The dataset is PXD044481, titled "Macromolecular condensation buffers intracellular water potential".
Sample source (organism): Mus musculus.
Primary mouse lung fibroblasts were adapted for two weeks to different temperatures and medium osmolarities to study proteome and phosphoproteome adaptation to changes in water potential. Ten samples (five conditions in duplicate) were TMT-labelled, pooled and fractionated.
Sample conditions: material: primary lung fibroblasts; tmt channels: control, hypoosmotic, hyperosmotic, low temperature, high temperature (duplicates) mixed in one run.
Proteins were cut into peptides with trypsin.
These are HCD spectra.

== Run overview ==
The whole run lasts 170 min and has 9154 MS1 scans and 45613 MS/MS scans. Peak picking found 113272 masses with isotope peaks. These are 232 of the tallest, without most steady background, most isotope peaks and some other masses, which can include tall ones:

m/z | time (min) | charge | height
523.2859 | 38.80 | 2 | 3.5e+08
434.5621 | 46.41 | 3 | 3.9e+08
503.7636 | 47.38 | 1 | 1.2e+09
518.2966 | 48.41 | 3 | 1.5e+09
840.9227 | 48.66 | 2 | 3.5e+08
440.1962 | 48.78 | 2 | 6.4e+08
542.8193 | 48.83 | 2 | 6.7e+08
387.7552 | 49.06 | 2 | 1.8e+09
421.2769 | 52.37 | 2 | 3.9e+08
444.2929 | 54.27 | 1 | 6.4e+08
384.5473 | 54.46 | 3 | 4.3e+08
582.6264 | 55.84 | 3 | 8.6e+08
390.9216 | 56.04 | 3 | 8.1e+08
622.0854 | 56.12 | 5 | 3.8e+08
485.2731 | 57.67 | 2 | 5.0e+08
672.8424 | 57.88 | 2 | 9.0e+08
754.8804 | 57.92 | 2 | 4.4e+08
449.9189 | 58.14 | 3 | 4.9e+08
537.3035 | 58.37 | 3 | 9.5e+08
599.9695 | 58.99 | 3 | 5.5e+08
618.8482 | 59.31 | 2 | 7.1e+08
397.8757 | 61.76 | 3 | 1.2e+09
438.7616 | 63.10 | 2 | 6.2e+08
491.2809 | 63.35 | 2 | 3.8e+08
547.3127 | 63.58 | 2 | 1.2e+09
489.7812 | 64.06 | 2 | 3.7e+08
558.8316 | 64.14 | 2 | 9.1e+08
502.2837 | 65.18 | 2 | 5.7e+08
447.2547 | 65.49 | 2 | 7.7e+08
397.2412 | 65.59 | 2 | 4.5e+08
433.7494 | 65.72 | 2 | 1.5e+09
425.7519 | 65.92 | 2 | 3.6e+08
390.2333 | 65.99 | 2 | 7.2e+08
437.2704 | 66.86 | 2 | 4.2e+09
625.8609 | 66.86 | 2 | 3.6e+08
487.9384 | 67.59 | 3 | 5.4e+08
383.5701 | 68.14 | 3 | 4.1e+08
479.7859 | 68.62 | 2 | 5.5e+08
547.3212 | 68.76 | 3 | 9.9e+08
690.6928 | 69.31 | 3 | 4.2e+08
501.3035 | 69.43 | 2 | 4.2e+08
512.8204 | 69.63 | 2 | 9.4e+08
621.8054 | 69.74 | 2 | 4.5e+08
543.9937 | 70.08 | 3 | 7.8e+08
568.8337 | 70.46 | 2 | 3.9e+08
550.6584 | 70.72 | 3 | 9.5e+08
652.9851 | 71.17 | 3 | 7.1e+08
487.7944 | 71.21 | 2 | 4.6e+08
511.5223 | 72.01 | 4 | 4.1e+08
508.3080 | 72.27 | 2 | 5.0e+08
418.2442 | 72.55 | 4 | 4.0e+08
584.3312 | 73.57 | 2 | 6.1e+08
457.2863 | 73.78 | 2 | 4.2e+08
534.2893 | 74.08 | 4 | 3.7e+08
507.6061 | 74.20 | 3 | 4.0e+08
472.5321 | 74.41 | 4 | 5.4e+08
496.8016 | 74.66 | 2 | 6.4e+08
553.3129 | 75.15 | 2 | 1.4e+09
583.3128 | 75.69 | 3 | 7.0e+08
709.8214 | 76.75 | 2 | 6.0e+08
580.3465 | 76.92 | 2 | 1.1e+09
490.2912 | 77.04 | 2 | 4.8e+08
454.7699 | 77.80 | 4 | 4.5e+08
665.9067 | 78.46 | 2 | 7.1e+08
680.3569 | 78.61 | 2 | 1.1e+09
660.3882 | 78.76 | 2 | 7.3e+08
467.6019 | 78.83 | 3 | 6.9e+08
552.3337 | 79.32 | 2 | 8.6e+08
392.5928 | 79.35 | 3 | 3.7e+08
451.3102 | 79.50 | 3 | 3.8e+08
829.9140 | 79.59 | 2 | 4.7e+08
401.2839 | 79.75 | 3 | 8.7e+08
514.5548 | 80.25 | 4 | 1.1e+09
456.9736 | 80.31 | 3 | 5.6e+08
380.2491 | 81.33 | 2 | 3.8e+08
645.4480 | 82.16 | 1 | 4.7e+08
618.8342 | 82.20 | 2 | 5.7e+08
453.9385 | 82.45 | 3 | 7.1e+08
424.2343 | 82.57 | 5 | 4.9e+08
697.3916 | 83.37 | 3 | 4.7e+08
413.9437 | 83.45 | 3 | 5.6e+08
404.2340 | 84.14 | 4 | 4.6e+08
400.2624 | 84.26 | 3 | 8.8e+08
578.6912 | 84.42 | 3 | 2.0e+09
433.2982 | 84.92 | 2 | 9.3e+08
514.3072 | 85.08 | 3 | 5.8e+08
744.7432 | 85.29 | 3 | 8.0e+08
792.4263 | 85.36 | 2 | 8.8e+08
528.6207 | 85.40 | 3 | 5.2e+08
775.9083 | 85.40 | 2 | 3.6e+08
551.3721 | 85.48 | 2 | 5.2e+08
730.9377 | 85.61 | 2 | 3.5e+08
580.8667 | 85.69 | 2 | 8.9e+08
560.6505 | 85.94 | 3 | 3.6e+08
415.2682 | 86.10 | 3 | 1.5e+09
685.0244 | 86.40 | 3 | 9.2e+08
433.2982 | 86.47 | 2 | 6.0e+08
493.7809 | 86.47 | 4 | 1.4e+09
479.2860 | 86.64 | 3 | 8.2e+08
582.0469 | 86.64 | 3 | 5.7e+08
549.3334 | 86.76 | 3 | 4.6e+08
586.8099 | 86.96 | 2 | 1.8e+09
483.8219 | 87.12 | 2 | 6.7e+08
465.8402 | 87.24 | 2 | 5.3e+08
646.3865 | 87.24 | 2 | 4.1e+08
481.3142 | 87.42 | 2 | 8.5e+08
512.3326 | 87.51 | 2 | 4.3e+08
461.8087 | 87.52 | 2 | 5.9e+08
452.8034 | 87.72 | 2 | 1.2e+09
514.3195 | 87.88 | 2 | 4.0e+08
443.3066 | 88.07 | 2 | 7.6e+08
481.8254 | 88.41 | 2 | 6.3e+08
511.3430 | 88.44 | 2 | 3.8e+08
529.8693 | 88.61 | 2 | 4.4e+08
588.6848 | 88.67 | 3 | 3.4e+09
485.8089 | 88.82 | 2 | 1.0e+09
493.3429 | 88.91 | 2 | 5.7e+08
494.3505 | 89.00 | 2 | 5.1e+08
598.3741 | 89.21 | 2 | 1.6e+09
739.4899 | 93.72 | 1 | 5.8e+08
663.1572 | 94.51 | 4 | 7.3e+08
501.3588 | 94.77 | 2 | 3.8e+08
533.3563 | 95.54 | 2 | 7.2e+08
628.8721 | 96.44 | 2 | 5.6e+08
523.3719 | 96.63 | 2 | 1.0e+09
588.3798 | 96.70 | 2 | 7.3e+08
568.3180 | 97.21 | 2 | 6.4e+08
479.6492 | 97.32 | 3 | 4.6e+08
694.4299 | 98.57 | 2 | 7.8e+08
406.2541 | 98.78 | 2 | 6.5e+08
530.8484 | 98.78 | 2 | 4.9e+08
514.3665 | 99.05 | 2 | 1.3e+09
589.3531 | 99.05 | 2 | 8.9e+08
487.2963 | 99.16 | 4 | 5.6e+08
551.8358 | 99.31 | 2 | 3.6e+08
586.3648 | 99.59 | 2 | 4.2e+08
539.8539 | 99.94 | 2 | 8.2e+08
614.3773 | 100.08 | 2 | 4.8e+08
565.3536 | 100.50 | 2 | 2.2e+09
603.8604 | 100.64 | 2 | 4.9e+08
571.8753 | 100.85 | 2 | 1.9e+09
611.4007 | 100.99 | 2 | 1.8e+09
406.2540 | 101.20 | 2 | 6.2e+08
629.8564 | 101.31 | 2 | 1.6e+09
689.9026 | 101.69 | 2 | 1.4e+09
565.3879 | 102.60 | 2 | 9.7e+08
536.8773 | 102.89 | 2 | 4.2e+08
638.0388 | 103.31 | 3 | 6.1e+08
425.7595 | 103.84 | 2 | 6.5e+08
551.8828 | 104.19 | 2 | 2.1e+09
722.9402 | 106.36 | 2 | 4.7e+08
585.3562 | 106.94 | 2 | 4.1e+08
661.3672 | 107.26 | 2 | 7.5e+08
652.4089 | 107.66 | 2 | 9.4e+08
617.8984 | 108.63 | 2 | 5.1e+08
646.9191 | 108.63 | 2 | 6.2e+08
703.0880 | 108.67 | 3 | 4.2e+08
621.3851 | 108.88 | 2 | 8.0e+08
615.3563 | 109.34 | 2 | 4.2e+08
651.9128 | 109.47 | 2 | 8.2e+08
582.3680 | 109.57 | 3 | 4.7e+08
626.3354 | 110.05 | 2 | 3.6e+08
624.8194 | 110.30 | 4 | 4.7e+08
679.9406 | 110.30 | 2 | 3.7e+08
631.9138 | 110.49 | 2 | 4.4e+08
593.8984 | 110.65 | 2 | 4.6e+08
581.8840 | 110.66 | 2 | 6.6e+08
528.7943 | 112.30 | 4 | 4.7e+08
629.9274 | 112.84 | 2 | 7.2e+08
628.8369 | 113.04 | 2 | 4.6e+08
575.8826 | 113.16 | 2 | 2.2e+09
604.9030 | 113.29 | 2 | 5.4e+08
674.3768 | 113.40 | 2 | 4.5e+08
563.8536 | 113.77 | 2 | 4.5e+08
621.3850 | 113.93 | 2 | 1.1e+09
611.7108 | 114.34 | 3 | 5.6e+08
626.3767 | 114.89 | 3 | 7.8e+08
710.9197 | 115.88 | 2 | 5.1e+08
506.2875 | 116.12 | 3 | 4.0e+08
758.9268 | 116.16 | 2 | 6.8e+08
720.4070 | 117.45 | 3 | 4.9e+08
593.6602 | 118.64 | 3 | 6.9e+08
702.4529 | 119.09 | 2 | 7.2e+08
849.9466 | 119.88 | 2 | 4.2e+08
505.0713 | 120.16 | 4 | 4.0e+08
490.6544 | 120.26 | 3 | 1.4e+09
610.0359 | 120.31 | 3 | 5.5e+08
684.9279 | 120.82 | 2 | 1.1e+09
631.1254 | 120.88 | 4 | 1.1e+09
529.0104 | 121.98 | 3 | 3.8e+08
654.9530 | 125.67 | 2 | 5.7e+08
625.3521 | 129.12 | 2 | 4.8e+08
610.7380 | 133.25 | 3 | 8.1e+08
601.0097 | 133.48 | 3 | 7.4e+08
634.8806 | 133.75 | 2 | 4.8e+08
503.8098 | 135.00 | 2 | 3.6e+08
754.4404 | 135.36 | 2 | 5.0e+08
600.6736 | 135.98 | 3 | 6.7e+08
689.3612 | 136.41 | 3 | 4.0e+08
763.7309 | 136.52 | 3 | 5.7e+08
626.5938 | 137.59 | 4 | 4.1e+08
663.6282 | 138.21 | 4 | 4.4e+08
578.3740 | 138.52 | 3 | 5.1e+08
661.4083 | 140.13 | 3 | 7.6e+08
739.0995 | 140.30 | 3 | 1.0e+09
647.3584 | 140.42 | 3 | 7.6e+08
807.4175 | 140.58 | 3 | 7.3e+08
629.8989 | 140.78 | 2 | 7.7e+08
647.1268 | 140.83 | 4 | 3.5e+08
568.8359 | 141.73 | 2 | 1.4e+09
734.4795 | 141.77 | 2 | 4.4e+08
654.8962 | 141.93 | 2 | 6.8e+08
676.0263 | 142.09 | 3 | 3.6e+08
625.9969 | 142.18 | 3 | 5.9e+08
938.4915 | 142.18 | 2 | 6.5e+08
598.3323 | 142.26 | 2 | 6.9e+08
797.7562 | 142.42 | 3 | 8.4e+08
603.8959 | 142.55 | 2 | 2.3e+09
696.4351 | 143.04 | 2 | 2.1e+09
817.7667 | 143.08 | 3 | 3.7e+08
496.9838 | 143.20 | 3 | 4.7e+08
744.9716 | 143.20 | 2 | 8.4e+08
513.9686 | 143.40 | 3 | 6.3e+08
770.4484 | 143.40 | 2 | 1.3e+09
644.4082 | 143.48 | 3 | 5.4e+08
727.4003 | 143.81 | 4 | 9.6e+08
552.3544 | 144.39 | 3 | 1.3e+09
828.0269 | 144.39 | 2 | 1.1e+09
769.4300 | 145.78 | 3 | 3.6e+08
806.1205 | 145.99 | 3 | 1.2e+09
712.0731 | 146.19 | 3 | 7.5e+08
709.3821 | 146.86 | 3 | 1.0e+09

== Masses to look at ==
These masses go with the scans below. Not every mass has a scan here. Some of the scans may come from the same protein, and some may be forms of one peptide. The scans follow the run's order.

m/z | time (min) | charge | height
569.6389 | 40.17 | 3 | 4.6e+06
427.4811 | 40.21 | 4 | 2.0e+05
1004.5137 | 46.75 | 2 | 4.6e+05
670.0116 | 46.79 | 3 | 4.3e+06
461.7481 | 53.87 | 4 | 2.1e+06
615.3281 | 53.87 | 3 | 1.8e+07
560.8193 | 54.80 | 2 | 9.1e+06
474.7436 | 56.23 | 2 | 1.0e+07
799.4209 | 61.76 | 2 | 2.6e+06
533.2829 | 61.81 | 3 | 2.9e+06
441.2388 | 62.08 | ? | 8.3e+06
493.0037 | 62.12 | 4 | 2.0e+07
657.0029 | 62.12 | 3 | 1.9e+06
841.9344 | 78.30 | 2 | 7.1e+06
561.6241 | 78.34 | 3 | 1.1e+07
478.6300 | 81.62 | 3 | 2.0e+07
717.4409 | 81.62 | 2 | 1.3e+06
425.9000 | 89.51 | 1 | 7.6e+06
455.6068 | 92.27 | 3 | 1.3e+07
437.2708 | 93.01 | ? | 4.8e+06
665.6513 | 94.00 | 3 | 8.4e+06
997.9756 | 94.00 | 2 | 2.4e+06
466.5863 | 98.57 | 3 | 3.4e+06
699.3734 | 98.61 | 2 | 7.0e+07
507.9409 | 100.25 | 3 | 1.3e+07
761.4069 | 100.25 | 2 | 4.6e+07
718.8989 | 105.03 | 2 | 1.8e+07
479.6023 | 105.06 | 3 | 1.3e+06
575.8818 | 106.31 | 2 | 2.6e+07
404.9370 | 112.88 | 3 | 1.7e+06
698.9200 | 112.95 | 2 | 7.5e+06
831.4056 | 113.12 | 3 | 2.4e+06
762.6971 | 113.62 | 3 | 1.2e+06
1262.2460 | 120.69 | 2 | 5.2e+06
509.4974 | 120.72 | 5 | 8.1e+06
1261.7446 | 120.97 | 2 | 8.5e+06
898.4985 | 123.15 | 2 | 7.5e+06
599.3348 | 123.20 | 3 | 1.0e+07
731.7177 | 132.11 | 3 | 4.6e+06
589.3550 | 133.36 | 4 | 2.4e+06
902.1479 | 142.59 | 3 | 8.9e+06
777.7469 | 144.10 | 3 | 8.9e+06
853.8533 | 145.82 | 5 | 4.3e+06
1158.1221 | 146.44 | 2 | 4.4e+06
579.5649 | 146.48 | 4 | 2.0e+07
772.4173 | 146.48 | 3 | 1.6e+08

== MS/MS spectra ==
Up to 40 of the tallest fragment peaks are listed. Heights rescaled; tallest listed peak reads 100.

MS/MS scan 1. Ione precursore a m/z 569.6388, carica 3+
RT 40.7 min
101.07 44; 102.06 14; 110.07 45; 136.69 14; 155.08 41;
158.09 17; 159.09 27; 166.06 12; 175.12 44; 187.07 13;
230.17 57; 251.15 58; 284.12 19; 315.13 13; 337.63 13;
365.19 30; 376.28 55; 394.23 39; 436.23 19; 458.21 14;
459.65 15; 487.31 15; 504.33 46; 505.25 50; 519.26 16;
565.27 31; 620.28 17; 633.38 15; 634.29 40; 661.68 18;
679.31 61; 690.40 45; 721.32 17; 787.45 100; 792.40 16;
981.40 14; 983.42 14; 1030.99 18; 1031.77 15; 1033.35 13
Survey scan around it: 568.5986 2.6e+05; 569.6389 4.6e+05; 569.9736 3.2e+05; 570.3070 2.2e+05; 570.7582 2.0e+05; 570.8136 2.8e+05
Marked peaks:
376.28,y1
504.33,y2
633.38,y3
690.40,y4
787.45,y5
394.23,y5++
251.15,b2
365.19,b3
436.23,b4
565.27,b5
679.31,b6
792.40,b7
487.31,y2-NH3
155.08,PG internal
187.07,GE internal
284.12,PGE internal
315.13,NAE internal
101.07,immonium Q
102.06,immonium E
110.07,immonium H
230.17,cleaved tag
Sequences that fit:
  IHNAENIQPGEQK[TMT6plex] [high]

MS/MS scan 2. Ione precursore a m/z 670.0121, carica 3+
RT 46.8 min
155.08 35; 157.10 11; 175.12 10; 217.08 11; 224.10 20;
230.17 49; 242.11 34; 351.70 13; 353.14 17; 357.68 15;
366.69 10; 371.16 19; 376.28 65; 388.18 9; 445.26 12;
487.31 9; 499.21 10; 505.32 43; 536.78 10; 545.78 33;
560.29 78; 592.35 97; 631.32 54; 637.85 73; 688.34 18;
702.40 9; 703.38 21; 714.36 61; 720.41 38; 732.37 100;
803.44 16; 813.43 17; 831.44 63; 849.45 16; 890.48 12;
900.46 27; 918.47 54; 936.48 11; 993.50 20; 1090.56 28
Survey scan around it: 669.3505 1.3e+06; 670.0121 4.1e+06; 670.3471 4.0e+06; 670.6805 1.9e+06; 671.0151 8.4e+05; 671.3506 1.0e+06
Marked peaks:
376.28,y1
505.32,y2
592.35,y3
720.41,y4
849.45,y5
936.48,y6
993.50,y7
1090.56,y8
545.78,y8++
445.26,b2
560.29,b3
631.32,b4
732.37,b5
831.44,b6
918.47,b7
487.31,y2-H2O
702.40,y4-H2O
703.38,y4-NH3
351.70,y4-H2O++
536.78,y8-H2O++
714.36,b5-H2O
813.43,b6-H2O
900.46,b7-H2O
803.44,a6
890.48,a7
155.08,PG internal
217.08,SE internal
224.10,SPG-H2O internal
242.11,SPG internal
371.16,PGSE internal
499.21,PGSEQ internal
230.17,cleaved tag
Sequences that fit:
  [TMT6plex]-SQDATVSPGSEQSEK[TMT6plex] [high]

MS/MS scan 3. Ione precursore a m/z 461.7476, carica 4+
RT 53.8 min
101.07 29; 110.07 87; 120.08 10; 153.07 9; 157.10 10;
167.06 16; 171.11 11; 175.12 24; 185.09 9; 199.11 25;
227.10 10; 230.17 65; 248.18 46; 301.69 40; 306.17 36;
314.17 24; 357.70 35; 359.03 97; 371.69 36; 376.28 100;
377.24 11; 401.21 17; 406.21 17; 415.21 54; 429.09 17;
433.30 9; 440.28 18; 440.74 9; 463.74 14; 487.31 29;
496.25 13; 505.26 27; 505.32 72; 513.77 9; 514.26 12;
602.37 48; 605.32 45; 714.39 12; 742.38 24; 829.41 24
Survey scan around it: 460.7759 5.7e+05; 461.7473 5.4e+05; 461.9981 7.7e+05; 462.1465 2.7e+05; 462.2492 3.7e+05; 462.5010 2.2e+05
Marked peaks:
376.28,y1
505.32,y2
602.37,y3
301.69,y3++
377.24,b1
605.32,b4
742.38,b5
371.69,b5++
829.41,b6
415.21,b6++
463.74,b7++
514.26,b8++
487.31,y2-H2O
406.21,b6-H2O++
505.26,b8-H2O++
714.39,a5
157.10,SP-CO internal
171.11,PT-CO internal
185.09,SP internal
199.11,PT internal
227.10,PE internal
101.07,immonium Q
110.07,immonium H
120.08,immonium F
230.17,cleaved tag
Sequences that fit:
  [TMT6plex]-FNGGHSPTQSPEK[TMT6plex] [high]

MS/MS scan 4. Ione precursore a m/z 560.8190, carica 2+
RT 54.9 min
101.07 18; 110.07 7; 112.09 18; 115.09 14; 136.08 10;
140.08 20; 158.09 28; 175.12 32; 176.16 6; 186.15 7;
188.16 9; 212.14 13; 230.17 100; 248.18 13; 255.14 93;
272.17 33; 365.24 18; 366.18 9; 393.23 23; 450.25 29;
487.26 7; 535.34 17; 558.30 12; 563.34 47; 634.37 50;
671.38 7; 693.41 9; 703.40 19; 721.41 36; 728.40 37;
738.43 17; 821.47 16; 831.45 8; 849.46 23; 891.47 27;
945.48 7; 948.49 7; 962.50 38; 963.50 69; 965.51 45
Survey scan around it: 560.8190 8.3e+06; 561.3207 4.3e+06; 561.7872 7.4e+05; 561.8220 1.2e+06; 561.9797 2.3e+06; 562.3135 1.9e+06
Marked peaks:
175.12,y1
272.17,y2
487.26,y4
558.30,y5
671.38,y6
728.40,y7
393.23,b1
450.25,b2
563.34,b3
634.37,b4
721.41,b5
849.46,b6
158.09,y1-NH3
255.14,y2-NH3
703.40,b5-H2O
831.45,b6-H2O
365.24,a1
535.34,a3
693.41,a5
821.47,a6
101.07,immonium Q
112.09,immonium R-NH3
136.08,immonium Y
230.17,cleaved tag
Sequences that fit:
  [TMT6plex]-YGLASQPR [high]

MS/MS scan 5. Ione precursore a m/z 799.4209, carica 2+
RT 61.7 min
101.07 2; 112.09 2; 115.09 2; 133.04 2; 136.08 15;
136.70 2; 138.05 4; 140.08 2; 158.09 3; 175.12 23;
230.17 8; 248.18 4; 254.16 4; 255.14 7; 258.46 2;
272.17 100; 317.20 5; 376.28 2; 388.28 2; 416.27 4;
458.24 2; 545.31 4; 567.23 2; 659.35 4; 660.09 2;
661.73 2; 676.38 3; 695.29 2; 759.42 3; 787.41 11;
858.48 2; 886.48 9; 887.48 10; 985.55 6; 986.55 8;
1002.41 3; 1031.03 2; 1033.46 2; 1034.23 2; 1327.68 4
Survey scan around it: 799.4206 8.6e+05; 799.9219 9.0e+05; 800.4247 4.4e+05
Marked peaks:
175.12,y1
272.17,y2
317.20,b1
416.27,b2
545.31,b3
659.35,b4
787.41,b5
886.48,b6
985.55,b7
158.09,y1-NH3
254.16,y2-H2O
255.14,y2-NH3
388.28,a2
759.42,a5
858.48,a6
101.07,immonium Q
112.09,immonium R-NH3
230.17,cleaved tag
Sequences that fit:
  [TMT6plex]-SVENQVVPEDPR [high]

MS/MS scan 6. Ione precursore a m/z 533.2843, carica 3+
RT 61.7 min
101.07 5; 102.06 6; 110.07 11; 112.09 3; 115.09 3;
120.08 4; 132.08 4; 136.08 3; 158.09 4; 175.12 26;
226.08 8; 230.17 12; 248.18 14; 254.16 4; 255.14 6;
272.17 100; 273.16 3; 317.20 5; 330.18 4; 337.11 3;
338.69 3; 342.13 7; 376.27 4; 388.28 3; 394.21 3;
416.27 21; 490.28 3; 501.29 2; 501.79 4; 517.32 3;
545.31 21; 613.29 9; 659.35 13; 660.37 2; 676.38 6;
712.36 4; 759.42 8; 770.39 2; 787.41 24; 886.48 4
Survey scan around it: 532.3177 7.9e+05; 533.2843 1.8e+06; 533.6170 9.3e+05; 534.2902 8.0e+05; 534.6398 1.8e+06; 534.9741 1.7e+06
The same neutral mass as scan 5, in a different charge state and at about the same time. Recurring here: that scan's b1, b2, b3, b4, b5, b6, y1 and y2.
Marked peaks:
175.12,y1
272.17,y2
613.29,y5
712.36,y6
317.20,b1
416.27,b2
545.31,b3
659.35,b4
787.41,b5
886.48,b6
158.09,y1-NH3
254.16,y2-H2O
255.14,y2-NH3
770.39,b5-NH3
388.28,a2
517.32,a3
759.42,a5
342.13,PED internal
101.07,immonium Q
102.06,immonium E
112.09,immonium R-NH3
230.17,cleaved tag
Sequences that fit:
  [TMT6plex]-SVENQVVPEDPR [high]

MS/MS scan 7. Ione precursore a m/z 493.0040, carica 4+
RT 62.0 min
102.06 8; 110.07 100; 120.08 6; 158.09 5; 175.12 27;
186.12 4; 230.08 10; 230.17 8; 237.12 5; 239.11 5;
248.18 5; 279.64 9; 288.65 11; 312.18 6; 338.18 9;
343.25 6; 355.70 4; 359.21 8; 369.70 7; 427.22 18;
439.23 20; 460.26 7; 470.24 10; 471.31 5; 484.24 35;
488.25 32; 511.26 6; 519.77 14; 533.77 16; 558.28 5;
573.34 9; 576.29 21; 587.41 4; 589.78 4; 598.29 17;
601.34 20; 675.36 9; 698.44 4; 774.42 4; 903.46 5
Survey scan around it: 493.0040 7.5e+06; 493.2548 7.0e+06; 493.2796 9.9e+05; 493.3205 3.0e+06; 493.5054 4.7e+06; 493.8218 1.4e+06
Marked peaks:
175.12,y1
338.18,y2
439.23,y3
576.29,y4
288.65,y4++
675.36,y5
774.42,y6
903.46,y7
359.21,b1
488.25,b2
601.34,b3
369.70,b4++
427.22,b5++
484.24,b6++
533.77,b7++
598.29,b8++
158.09,y1-NH3
558.28,y4-H2O
279.64,y4-H2O++
470.24,b2-H2O
589.78,b8-NH3++
460.26,a2
573.34,a3
230.08,N[Deamidated]N internal
239.11,HT internal
102.06,immonium E
110.07,immonium H
230.17,cleaved tag
Sequences that fit:
  [TMT6plex]-EEIHN[Deamidated]NVEVVHTYR [fairly high]
  [TMT6plex]-EEIHNN[Deamidated]VEVVHTYR [very low]

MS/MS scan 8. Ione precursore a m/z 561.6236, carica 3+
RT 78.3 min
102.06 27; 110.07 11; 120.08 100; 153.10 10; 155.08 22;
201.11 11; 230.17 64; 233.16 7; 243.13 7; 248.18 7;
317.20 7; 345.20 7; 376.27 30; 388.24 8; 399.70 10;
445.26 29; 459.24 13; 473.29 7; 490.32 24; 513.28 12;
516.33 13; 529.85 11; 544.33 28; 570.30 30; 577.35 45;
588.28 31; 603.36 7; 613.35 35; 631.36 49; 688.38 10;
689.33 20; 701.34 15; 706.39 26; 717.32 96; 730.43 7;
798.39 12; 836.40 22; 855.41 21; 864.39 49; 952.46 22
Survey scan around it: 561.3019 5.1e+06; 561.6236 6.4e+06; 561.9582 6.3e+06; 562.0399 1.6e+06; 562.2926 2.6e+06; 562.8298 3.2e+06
Marked peaks:
376.27,y1
490.32,y2
577.35,y3
706.39,y4
345.20,b1
459.24,b2
588.28,b3
717.32,b4
864.39,b5
473.29,y2-NH3
688.38,y4-H2O
317.20,a1
689.33,a4
836.40,a5
243.13,LE internal
102.06,immonium E
120.08,immonium F
230.17,cleaved tag
Sequences that fit:
  [TMT6plex]-DNEEFLESNK[TMT6plex] [high]

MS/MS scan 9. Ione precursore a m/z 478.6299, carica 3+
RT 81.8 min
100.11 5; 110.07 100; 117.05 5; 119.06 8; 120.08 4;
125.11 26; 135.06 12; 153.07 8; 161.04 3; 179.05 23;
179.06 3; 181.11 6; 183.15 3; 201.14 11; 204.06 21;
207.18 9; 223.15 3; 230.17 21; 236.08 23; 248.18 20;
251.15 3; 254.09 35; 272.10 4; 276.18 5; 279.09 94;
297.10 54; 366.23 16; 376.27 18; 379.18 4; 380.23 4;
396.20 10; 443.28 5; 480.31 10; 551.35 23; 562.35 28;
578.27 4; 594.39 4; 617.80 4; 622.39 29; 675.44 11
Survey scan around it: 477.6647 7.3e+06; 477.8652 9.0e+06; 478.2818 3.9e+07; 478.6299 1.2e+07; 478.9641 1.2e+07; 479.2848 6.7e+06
Marked peaks:
376.27,y1
562.35,y2
675.44,y3
480.31,b2
551.35,b3
276.18,b3++
622.39,b4
380.23,b5++
594.39,a4
110.07,immonium H
230.17,cleaved tag
Sequences that fit:
  [TMT6plex]-HLAAHLWK[TMT6plex] [high]

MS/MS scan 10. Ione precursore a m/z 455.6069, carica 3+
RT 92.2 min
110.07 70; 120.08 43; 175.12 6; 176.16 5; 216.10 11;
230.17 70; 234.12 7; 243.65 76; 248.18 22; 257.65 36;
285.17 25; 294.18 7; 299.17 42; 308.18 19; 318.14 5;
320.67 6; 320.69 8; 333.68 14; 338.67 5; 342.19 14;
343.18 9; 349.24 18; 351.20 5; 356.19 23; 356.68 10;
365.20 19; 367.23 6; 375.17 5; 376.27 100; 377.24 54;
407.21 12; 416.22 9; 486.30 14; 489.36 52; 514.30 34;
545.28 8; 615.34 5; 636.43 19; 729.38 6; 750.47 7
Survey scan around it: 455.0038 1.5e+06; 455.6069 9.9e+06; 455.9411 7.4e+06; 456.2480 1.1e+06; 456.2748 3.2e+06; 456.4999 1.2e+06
Marked peaks:
376.27,y1
489.36,y2
636.43,y3
750.47,y4
377.24,b1
514.30,b2
257.65,b2++
615.34,b3
308.18,b3++
729.38,b4
365.20,b4++
367.23,y4-NH3++
299.17,b3-H2O++
356.19,b4-H2O++
356.68,b4-NH3++
349.24,a1
486.30,a2
216.10,TN internal
110.07,immonium H
120.08,immonium F
230.17,cleaved tag
Sequences that fit:
  [TMT6plex]-FHTNFLK[TMT6plex] [high]

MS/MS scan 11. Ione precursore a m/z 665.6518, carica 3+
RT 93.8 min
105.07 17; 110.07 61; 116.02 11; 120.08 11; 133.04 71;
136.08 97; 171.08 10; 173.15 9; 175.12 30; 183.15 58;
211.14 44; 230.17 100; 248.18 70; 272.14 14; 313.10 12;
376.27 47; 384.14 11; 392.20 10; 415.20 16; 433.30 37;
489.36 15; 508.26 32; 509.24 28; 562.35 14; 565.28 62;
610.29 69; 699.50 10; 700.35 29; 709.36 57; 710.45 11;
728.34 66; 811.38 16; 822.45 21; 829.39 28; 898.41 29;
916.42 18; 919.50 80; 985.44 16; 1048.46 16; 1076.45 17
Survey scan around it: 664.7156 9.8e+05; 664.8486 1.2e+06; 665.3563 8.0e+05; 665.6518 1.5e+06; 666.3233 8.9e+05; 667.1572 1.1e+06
Marked peaks:
175.12,y1
509.24,y4
610.29,y5
709.36,y6
822.45,y7
919.50,y8
508.26,b2
565.28,b3
728.34,b4
829.39,b5
916.42,b6
1076.45,b7
272.14,y2-NH3
811.38,b5-H2O
898.41,b6-H2O
700.35,a4
1048.46,a7
183.15,PL-CO internal
211.14,PL internal
133.04,immonium C(cam)
136.08,immonium Y
230.17,cleaved tag
Sequences that fit:
  [TMT6plex]-YDGYTSC[Carbamidomethyl]PLVTGYNR [high]

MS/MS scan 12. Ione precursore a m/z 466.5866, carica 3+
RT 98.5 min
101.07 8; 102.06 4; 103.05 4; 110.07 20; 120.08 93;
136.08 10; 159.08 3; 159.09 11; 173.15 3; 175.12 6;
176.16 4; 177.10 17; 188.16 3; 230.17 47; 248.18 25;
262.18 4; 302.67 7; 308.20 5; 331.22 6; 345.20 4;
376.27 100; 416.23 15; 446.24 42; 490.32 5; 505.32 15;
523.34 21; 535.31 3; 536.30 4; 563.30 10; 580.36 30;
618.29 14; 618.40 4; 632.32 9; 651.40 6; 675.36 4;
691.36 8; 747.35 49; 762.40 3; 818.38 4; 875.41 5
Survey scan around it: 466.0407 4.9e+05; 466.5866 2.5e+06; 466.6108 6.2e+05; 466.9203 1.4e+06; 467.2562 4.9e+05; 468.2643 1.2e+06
Marked peaks:
376.27,y1
523.34,y2
262.18,y2++
580.36,y3
651.40,y4
331.22,b1
446.24,b2
632.32,b3
747.35,b4
818.38,b5
875.41,b6
120.08,immonium F
159.09,immonium W
230.17,cleaved tag
Sequences that fit:
  [TMT6plex]-TDWDAGFK[TMT6plex] [high]

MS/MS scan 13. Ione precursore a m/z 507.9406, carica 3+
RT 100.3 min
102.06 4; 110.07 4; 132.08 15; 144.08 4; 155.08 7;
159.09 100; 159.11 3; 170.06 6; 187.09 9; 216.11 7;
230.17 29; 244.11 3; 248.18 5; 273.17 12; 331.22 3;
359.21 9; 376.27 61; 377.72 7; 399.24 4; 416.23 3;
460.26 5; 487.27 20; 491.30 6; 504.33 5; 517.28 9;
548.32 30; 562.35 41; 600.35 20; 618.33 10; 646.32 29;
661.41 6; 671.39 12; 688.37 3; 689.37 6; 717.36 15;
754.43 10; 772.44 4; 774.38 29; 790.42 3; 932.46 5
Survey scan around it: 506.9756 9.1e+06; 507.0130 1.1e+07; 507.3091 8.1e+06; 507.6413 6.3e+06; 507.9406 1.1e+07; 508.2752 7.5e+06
Marked peaks:
376.27,y1
562.35,y2
359.21,b1
460.26,b2
517.28,b3
646.32,b4
717.36,b5
774.38,b6
273.17,y2-NH3++
331.22,a1
618.33,a4
689.37,a5
216.11,GW-CO internal
244.11,GW internal
102.06,immonium E
159.09,immonium W
230.17,cleaved tag
Sequences that fit:
  [TMT6plex]-ETGEAGWWK[TMT6plex] [high]

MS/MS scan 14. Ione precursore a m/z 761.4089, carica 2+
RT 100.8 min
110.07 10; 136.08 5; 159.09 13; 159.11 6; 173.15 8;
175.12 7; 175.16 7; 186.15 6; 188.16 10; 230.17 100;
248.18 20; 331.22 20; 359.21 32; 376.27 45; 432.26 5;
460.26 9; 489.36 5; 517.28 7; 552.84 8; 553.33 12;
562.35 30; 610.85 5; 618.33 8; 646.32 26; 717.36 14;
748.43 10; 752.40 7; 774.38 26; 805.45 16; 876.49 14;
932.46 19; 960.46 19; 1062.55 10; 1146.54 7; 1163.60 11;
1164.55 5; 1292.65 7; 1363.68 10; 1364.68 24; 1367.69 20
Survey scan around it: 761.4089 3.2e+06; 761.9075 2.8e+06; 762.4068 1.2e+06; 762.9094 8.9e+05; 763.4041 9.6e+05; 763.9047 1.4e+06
Same neutral mass as scan 13, in a different charge state and at about the same time. Shared peaks include that scan's b1, b2, b3, b4, b5, b6, y1 and y2.
Marked peaks:
376.27,y1
562.35,y2
748.43,y3
805.45,y4
876.49,y5
1062.55,y7
1163.60,y8
359.21,b1
460.26,b2
517.28,b3
646.32,b4
717.36,b5
774.38,b6
960.46,b7
1146.54,b8
331.22,a1
432.26,a2
618.33,a4
932.46,a7
752.40,p-H2O++
159.09,immonium W
230.17,cleaved tag
Sequences that fit:
  [TMT6plex]-ETGEAGWWK[TMT6plex] [high]

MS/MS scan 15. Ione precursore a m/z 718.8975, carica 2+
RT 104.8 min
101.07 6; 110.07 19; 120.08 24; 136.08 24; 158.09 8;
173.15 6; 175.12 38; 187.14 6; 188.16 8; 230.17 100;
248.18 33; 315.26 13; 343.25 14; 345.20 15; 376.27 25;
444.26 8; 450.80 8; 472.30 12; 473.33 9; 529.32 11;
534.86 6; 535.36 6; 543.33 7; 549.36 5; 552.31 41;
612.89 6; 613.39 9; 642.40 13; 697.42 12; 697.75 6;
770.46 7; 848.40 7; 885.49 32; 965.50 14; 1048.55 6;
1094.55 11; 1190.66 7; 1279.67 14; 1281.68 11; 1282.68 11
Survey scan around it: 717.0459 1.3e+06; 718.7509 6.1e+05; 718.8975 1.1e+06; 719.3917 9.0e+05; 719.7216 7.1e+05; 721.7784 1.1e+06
Marked peaks:
175.12,y1
552.31,y4
965.50,y8
1094.55,y9
343.25,b1
472.30,b2
529.32,b3
642.40,b4
770.46,b5
885.49,b6
1048.55,b7
158.09,y1-NH3
315.26,a1
101.07,immonium Q
136.08,immonium Y
230.17,cleaved tag
Sequences that fit:
  [TMT6plex]-IEGLQDYTIR [high]

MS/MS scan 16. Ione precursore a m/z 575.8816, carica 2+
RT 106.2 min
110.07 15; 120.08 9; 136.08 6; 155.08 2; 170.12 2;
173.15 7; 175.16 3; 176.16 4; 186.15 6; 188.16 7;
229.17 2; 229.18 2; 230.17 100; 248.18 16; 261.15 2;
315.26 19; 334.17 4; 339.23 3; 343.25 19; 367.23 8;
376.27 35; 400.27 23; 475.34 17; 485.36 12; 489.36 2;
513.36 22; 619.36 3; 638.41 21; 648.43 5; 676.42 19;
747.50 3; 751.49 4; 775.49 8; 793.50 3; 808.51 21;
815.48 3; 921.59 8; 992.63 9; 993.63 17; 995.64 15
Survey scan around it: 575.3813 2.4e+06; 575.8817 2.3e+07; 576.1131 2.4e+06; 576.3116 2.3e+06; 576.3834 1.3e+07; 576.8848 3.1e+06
Marked peaks: none
Sequences that fit: unknown

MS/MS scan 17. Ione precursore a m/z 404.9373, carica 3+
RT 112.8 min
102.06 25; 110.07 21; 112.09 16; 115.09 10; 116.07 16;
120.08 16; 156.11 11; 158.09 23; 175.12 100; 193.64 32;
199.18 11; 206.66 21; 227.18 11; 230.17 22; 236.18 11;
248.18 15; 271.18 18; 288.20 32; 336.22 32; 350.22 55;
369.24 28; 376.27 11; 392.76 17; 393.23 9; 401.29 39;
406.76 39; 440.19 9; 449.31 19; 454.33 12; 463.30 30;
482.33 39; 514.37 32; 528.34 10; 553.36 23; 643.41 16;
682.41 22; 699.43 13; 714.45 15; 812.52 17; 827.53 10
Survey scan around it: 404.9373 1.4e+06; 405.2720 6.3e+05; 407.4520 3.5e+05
Marked peaks:
175.12,y1
288.20,y2
401.29,y3
514.37,y4
643.41,y5
714.45,y6
827.53,y7
193.64,b1++
699.43,b4
350.22,b4++
812.52,b5
406.76,b5++
463.30,b6++
158.09,y1-NH3
271.18,y2-NH3
482.33,b2-NH3
553.36,b3-NH3
682.41,b4-NH3
199.18,LL-CO internal
227.18,LL internal
102.06,immonium E
112.09,immonium R-NH3
230.17,cleaved tag
Sequences that fit:
  [TMT6plex]-RLAELLLR [high]

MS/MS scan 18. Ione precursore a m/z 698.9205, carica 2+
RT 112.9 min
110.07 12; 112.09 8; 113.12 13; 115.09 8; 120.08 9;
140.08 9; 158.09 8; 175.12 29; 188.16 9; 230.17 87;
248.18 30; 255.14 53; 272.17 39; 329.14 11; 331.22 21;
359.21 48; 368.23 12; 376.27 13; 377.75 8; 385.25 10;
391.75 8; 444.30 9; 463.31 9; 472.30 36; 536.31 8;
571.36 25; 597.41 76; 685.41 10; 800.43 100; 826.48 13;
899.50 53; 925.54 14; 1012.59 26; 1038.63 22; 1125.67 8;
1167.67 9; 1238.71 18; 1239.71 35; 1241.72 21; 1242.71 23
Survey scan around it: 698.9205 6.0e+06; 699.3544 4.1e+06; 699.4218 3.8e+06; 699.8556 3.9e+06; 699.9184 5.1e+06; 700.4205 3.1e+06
Marked peaks:
175.12,y1
272.17,y2
385.25,y3
597.41,y5
826.48,y7
925.54,y8
1038.63,y9
359.21,b1
472.30,b2
571.36,b3
685.41,b4
800.43,b5
899.50,b6
1012.59,b7
1125.67,b8
158.09,y1-NH3
255.14,y2-NH3
368.23,y3-NH3
331.22,a1
444.30,a2
329.14,VND internal
112.09,immonium R-NH3
230.17,cleaved tag
Sequences that fit:
  [TMT6plex]-ELVNDVILPR [high]

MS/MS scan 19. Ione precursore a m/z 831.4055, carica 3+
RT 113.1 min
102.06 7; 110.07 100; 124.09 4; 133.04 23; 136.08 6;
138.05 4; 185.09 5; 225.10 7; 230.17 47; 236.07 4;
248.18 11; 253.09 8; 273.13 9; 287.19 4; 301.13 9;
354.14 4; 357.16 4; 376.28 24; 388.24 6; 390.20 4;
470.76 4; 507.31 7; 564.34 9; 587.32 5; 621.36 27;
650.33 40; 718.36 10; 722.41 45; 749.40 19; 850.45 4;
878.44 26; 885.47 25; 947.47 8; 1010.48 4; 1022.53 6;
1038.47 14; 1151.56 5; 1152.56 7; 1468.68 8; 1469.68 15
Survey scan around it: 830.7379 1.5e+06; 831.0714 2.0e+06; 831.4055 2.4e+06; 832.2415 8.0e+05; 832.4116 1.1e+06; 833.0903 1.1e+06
Marked peaks:
376.28,y1
507.31,y2
564.34,y3
621.36,y4
722.41,y5
885.47,y6
1022.53,y7
287.19,b1
388.24,b2
650.33,b4
749.40,b5
878.44,b6
1038.47,b7
1151.56,b8
1468.68,b11
718.36,y11-NH3++
850.45,a6
1010.48,a7
225.10,DH-CO internal
253.09,DH internal
273.13,HY-CO internal
301.13,HY internal
354.14,TDH internal
102.06,immonium E
110.07,immonium H
133.04,immonium C(cam)
136.08,immonium Y
230.17,cleaved tag
1152.56,b8 iso1
1469.68,b11 iso1
Sequences that fit:
  [TMT6plex]-GTFDVEC[Carbamidomethyl]LTTDHYTGGMK[TMT6plex] via the M+2 peak [high]

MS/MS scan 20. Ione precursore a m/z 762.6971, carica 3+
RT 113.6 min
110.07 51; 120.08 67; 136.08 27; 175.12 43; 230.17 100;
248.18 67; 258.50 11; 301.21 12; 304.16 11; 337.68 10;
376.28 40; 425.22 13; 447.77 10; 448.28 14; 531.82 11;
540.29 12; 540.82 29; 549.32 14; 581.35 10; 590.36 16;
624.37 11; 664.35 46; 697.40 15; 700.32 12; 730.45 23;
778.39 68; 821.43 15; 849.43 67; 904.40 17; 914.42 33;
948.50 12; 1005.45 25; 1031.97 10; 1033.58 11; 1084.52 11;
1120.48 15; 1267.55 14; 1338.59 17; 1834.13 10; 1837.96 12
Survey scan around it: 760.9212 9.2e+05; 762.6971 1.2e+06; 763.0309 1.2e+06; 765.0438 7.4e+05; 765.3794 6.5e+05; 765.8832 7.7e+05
Marked peaks:
175.12,y1
304.16,y2
540.29,y4
700.32,y5
904.40,y7
1005.45,y8
1120.48,y9
1267.55,y10
1338.59,y11
301.21,b1
448.28,b2
549.32,b3
664.35,b4
778.39,b5
849.43,b6
948.50,b7
821.43,a6
110.07,immonium H
120.08,immonium F
230.17,cleaved tag
Sequences that fit:
  [TMT6plex]-AFTDNAVAFDTGFC[Carbamidomethyl]HVER [high]

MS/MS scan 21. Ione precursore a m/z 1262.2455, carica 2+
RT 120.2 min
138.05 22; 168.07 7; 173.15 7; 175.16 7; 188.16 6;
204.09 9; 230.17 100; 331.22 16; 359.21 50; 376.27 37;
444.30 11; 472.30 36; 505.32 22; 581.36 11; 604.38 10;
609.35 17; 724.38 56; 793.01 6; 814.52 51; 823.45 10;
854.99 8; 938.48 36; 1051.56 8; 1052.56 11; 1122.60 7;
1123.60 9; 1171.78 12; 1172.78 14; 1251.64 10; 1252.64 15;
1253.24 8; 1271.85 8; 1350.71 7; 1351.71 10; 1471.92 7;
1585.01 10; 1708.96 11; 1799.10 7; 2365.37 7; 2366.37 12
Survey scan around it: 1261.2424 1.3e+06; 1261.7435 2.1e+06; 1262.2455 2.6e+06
Marked peaks:
376.27,y1
505.32,y2
604.38,y3
814.52,y5
1171.78,y6
359.21,b1
472.30,b2
609.35,b3
724.38,b4
823.45,b5
938.48,b6
1051.56,b7
1122.60,b8
1251.64,b9
1350.71,b10
331.22,a1
444.30,a2
581.36,a3
230.17,cleaved tag
1052.56,b7 iso1
1123.60,b8 iso1
1172.78,y6 iso1
1252.64,b9 iso1
1351.71,b10 iso1
Sequences that fit:
  [TMT6plex]-ELHDVDLAEVK[TMT6plex]PLVEK[TMT6plex] via the M+2 peak [high]

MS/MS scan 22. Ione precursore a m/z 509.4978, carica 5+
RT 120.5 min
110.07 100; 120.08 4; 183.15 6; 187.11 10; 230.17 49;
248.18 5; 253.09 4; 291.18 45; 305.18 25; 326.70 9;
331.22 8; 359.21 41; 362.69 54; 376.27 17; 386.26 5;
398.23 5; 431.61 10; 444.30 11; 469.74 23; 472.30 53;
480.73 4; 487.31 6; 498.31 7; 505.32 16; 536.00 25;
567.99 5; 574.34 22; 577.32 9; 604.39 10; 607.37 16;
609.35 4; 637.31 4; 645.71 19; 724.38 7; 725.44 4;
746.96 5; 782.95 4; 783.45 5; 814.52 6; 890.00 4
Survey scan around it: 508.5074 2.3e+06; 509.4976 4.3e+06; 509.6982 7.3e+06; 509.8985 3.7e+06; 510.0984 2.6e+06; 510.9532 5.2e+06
Marked peaks:
376.27,y1
505.32,y2
604.39,y3
814.52,y5
746.96,y9++
498.31,y9+++
536.00,y10+++
574.34,y11+++
607.37,y12+++
645.71,y13+++
359.21,b1
472.30,b2
609.35,b3
305.18,b3++
724.38,b4
362.69,b4++
469.74,b6++
637.31,b9++
577.32,b11+++
487.31,y2-H2O
331.22,a1
444.30,a2
253.09,HD internal
110.07,immonium H
230.17,cleaved tag
Sequences that fit:
  [TMT6plex]-ELHDVDLAEVK[TMT6plex]PLVEK[TMT6plex] and a sodium ion in place of a proton (+21.982 Da), position not fixed by the fragments [fairly high]

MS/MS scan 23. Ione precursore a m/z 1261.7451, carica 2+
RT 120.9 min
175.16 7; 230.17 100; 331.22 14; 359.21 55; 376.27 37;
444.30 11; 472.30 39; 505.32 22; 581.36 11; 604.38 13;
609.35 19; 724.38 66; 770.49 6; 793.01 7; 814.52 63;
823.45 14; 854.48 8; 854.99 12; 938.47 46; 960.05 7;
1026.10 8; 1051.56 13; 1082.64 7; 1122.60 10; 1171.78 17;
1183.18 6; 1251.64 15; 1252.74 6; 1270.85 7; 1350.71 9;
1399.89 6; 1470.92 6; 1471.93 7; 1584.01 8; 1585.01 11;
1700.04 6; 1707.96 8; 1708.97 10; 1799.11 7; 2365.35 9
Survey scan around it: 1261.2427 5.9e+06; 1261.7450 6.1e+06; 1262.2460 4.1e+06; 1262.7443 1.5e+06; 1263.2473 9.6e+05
Marked peaks:
376.27,y1
505.32,y2
604.38,y3
814.52,y5
1171.78,y6
1270.85,y7
1399.89,y8
1470.92,y9
1584.01,y10
359.21,b1
472.30,b2
609.35,b3
724.38,b4
823.45,b5
938.47,b6
1051.56,b7
1122.60,b8
1251.64,b9
1350.71,b10
1707.96,b11
854.48,b11++
331.22,a1
444.30,a2
581.36,a3
230.17,cleaved tag
854.99,b11++ iso1
1471.93,y9 iso1
1585.01,y10 iso1
1708.97,b11 iso1
Sequences that fit:
  [TMT6plex]-ELHDVDLAEVK[TMT6plex]PLVEK[TMT6plex] via the M+1 peak [high]

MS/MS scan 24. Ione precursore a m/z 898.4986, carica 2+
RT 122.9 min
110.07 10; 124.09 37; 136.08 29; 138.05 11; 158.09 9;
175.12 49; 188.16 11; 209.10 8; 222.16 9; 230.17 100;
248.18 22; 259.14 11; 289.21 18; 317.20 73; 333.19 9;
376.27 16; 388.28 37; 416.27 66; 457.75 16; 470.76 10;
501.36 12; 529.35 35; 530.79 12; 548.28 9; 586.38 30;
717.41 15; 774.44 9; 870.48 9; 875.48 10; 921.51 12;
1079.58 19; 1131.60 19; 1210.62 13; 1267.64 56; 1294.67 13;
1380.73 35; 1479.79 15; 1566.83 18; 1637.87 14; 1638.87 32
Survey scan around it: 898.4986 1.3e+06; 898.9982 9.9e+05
Marked peaks:
175.12,y1
921.51,y9
1079.58,y11
1210.62,y12
1267.64,y13
1380.73,y14
1479.79,y15
317.20,b1
416.27,b2
529.35,b3
586.38,b4
717.41,b5
774.44,b6
875.48,b7
1131.60,b11
1294.67,b12
158.09,y1-NH3
259.14,y2-NH3
289.21,a1
388.28,a2
501.36,a3
136.08,immonium Y
230.17,cleaved tag
Sequences that fit:
  [TMT6plex]-SVIGMGTGAGAYILTR [high]

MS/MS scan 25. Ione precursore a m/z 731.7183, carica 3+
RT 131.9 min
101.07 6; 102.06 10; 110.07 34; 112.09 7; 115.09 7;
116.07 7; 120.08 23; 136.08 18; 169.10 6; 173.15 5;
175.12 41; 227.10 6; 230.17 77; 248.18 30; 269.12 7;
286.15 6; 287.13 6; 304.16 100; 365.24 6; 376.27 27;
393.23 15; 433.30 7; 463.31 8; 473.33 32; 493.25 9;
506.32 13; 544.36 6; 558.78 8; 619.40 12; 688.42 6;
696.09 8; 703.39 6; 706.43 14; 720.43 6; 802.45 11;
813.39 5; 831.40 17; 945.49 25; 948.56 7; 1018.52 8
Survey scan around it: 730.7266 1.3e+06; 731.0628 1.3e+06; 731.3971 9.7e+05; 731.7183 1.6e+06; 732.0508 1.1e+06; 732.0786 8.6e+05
Marked peaks:
175.12,y1
304.16,y2
831.40,y7
558.78,y9++
393.23,b1
506.32,b2
619.40,b3
706.43,b4
948.56,b6
945.49,b14++
286.15,y2-H2O
287.13,y2-NH3
813.39,y7-H2O
688.42,b4-H2O
365.24,a1
169.10,PA internal
102.06,immonium E
112.09,immonium R-NH3
136.08,immonium Y
230.17,cleaved tag
Sequences that fit:
  [TMT6plex]-YLLSLEEERPALMDER [high]

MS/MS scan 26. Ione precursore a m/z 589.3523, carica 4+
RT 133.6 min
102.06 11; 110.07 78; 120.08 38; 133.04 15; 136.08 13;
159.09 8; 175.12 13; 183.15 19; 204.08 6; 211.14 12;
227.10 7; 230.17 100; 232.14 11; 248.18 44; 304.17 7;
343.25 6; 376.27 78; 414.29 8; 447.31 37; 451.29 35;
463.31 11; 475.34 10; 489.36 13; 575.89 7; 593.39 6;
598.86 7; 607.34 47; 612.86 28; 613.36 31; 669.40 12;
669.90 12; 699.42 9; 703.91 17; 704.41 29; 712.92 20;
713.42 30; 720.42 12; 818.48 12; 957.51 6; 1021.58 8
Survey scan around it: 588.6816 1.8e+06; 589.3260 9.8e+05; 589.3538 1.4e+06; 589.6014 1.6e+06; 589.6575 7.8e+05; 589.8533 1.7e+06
Marked peaks:
376.27,y1
447.31,y2
607.34,y3
304.17,y3++
720.42,y4
451.29,b4++
612.86,b7++
669.40,b8++
712.92,b9++
703.91,b9-H2O++
102.06,immonium E
133.04,immonium C(cam)
159.09,immonium W
230.17,cleaved tag
613.36,b7++ iso1
669.90,b8++ iso1
713.42,b9++ iso1
Sequences that fit:
  [TMT6plex]-WAGK[TMT6plex]PPELSPLIC[Carbamidomethyl]AK[TMT6plex] [high]

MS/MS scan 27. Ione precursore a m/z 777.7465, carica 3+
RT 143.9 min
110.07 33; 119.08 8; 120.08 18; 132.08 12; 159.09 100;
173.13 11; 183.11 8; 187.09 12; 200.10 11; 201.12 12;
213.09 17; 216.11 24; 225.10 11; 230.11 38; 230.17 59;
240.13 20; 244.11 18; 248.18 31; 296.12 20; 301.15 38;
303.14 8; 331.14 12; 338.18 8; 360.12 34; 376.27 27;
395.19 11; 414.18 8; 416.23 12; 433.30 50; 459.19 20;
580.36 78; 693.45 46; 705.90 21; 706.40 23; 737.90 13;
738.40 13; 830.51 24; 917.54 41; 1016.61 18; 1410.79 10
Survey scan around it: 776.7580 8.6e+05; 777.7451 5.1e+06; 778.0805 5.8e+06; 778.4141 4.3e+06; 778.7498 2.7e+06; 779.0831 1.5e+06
Marked peaks:
376.27,y1
433.30,y2
580.36,y3
693.45,y4
830.51,y5
917.54,y6
1016.61,y7
737.90,y11++
201.12,b2
1410.79,y11-CH4SO
705.90,y11-CH4SO++
183.11,b2-H2O
240.13,b3-H2O
173.13,a2
200.10,QA internal
213.09,PD internal
216.11,GW-CO internal
225.10,SH internal
230.11,TQ internal
244.11,GW internal
301.15,TQA internal
331.14,SGW internal
338.18,SHL internal
360.12,PDM[Oxidation] internal
459.19,PDM[Oxidation]V internal
110.07,immonium H
120.08,immonium F
159.09,immonium W
230.17,cleaved tag
706.40,y11-CH4SO++ iso1
738.40,y11++ iso1
Sequences that fit:
  ISGWTQALPDM[Oxidation]VVSHLFGK[TMT6plex] [medium]
  ISGWTQALP[Oxidation]DMVVSHLFGK[TMT6plex] [very low]

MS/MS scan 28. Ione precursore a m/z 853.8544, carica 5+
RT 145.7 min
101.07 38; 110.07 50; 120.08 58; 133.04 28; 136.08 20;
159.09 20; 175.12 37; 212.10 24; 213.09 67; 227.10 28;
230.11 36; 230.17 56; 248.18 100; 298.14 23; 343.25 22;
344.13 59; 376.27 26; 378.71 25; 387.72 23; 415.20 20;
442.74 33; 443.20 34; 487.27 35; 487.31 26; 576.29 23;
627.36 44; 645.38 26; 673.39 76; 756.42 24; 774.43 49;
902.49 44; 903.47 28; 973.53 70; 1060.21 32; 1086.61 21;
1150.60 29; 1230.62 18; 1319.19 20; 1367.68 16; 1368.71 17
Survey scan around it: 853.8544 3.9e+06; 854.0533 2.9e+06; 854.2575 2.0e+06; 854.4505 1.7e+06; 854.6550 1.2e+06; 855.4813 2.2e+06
Marked peaks:
175.12,y1
576.29,y4
387.72,y6++
903.47,y7
1230.62,y10
1367.68,y11
1150.60,y17++
1319.19,y20++
1060.21,y25+++
343.25,b1
487.31,b3
673.39,b4
774.43,b5
902.49,b6
973.53,b7
1086.61,b8
378.71,y6-H2O++
756.42,b5-H2O
212.10,TQ-H2O internal
213.09,PD internal
230.11,TQ internal
344.13,PDM internal
443.20,PDMV internal
101.07,immonium Q
110.07,immonium H
120.08,immonium F
136.08,immonium Y
159.09,immonium W
230.17,cleaved tag
Sequences that fit:
  [TMT6plex]-ISGWTQALPDMVVSHLFGK[TMT6plex]EEIHNNVEVVHTYR via the M+1 peak [high]

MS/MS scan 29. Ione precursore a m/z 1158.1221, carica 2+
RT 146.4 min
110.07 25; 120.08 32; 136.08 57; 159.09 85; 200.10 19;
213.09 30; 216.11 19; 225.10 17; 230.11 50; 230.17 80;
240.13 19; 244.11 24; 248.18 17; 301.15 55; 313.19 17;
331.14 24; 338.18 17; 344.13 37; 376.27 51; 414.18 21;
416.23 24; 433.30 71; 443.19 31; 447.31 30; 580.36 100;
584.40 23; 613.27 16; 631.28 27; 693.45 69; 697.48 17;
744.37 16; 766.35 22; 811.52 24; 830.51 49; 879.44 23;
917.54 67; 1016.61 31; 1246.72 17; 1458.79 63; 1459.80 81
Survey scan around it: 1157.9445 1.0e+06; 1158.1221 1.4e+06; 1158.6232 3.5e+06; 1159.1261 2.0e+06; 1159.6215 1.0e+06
Marked peaks:
376.27,y1
433.30,y2
580.36,y3
693.45,y4
830.51,y5
917.54,y6
1016.61,y7
1246.72,y9
1458.79,y11
744.37,b7
240.13,b3-H2O
200.10,QA internal
213.09,PD internal
216.11,GW-CO internal
225.10,SH internal
230.11,TQ internal
244.11,GW internal
301.15,TQA internal
313.19,QAL internal
331.14,SGW internal
338.18,SHL internal
344.13,PDM internal
443.19,PDMV internal
110.07,immonium H
120.08,immonium F
159.09,immonium W
230.17,cleaved tag
1459.80,y11 iso1
Sequences that fit:
  ISGWTQALPDMVVSHLFGK[TMT6plex] [high]

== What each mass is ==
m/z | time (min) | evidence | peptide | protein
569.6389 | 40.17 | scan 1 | IHNAENIQPGEQK[TMT6plex] | Eif4g1
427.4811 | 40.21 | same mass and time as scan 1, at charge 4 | IHNAENIQPGEQK[TMT6plex] | Eif4g1
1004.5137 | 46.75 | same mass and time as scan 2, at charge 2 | [TMT6plex]-SQDATVSPGSEQSEK[TMT6plex] | Zc3hc1
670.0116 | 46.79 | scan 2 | [TMT6plex]-SQDATVSPGSEQSEK[TMT6plex] | Zc3hc1
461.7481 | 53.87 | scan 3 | [TMT6plex]-FNGGHSPTQSPEK[TMT6plex] | Cd2ap
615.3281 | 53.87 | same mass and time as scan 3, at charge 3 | [TMT6plex]-FNGGHSPTQSPEK[TMT6plex] | Cd2ap
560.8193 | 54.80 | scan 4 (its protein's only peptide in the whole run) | [TMT6plex]-YGLASQPR | Elp3 (rests on one peptide)
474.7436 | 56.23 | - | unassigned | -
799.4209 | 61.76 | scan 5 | [TMT6plex]-SVENQVVPEDPR | Kidins220
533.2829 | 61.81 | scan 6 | [TMT6plex]-SVENQVVPEDPR | Kidins220
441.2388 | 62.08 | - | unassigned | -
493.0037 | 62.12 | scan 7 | [TMT6plex]-EEIHN[Deamidated]NVEVVHTYR (site uncertain) | Ndrg1
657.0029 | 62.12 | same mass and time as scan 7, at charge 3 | [TMT6plex]-EEIHN[Deamidated]NVEVVHTYR (site uncertain) | Ndrg1
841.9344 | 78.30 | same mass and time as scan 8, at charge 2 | [TMT6plex]-DNEEFLESNK[TMT6plex] | Cp
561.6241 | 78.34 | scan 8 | [TMT6plex]-DNEEFLESNK[TMT6plex] | Cp
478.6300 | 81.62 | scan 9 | [TMT6plex]-HLAAHLWK[TMT6plex] | Farp1
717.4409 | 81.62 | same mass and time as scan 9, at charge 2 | [TMT6plex]-HLAAHLWK[TMT6plex] | Farp1
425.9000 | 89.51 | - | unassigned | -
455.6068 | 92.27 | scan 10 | [TMT6plex]-FHTNFLK[TMT6plex] | Farp1
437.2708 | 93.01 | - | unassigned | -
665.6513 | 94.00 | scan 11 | [TMT6plex]-YDGYTSC[Carbamidomethyl]PLVTGYNR | Sqor
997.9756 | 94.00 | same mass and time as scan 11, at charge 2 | [TMT6plex]-YDGYTSC[Carbamidomethyl]PLVTGYNR | Sqor
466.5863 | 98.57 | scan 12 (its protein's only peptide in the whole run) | [TMT6plex]-TDWDAGFK[TMT6plex] | Ncbp2 (rests on one peptide)
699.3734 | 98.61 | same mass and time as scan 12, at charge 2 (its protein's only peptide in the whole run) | [TMT6plex]-TDWDAGFK[TMT6plex] | Ncbp2 (rests on one peptide)
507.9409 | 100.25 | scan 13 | [TMT6plex]-ETGEAGWWK[TMT6plex] | Cd2ap
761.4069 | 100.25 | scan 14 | [TMT6plex]-ETGEAGWWK[TMT6plex] | Cd2ap
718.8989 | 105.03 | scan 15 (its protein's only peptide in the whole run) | [TMT6plex]-IEGLQDYTIR | LOC72520 protein (Q811J2) (rests on one peptide)
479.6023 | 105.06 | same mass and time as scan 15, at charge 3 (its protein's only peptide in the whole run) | [TMT6plex]-IEGLQDYTIR | LOC72520 protein (Q811J2) (rests on one peptide)
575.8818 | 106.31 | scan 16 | unassigned | -
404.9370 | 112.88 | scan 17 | [TMT6plex]-RLAELLLR | Kidins220
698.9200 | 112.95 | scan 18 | [TMT6plex]-ELVNDVILPR | Nbeal1
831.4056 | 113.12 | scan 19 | [TMT6plex]-GTFDVEC[Carbamidomethyl]LTTDHYTGGMK[TMT6plex] via the M+2 peak | Cp
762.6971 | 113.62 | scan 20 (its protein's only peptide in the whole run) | [TMT6plex]-AFTDNAVAFDTGFC[Carbamidomethyl]HVER | Ercc4 (rests on one peptide)
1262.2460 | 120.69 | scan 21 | [TMT6plex]-ELHDVDLAEVK[TMT6plex]PLVEK[TMT6plex] via the M+2 peak | Ndrg1
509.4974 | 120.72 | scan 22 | [TMT6plex]-ELHDVDLAEVK[TMT6plex]PLVEK[TMT6plex] + a sodium ion in place of a proton (+21.982 Da) (site open) | Ndrg1
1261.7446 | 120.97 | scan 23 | [TMT6plex]-ELHDVDLAEVK[TMT6plex]PLVEK[TMT6plex] via the M+1 peak | Ndrg1
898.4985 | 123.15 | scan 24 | [TMT6plex]-SVIGMGTGAGAYILTR | Ndrg1
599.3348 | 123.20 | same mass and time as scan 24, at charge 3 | [TMT6plex]-SVIGMGTGAGAYILTR | Ndrg1
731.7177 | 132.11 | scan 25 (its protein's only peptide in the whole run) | [TMT6plex]-YLLSLEEERPALMDER | Patl1 (rests on one peptide)
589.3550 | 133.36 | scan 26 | [TMT6plex]-WAGK[TMT6plex]PPELSPLIC[Carbamidomethyl]AK[TMT6plex] | Zc3hc1
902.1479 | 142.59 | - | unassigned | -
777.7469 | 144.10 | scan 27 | ISGWTQALPDM[Oxidation]VVSHLFGK[TMT6plex] (site uncertain) | Ndrg1
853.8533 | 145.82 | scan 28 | [TMT6plex]-ISGWTQALPDMVVSHLFGK[TMT6plex]EEIHNNVEVVHTYR via the M+1 peak | Ndrg1
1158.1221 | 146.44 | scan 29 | ISGWTQALPDMVVSHLFGK[TMT6plex] | Ndrg1
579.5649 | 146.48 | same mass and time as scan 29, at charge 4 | ISGWTQALPDMVVSHLFGK[TMT6plex] | Ndrg1
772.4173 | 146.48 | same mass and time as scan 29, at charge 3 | ISGWTQALPDMVVSHLFGK[TMT6plex] | Ndrg1

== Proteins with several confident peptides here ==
- Scans 2 and 26: 2 peptides of Zinc finger C3HC-type protein 1 (Zc3hc1, Q80YV2). These scans cover residues 90-104 and 328-342 of its 501 residues.
- Scans 3, 13 and 14: 2 peptides of CD2-associated protein (Cd2ap, Q9JLQ0). These scans cover residues 302-310 and 505-517 of its 637 residues.
- Scans 5, 6 and 17: 2 peptides of Kinase D-interacting substrate of 220 kDa (Kidins220, E9Q9B7). These scans cover residues 382-389 and 1301-1312 of its 1793 residues.
- Scans 7, 21, 22, 23, 24, 27, 28 and 29: 5 peptides of Protein NDRG1 (Ndrg1, Q62433). These scans cover residues 4-19, 133-148 and 180-212 of its 394 residues.
- Scans 8 and 19: 2 peptides of Ceruloplasmin (Cp, Q61147). These scans cover residues 688-705 and 943-952 of its 1061 residues.
- Scans 9 and 10: 2 peptides of FERM, ARHGEF and pleckstrin domain-containing protein 1 (Farp1, F8VPU2). These scans cover residues 596-602 and 639-646 of its 1048 residues.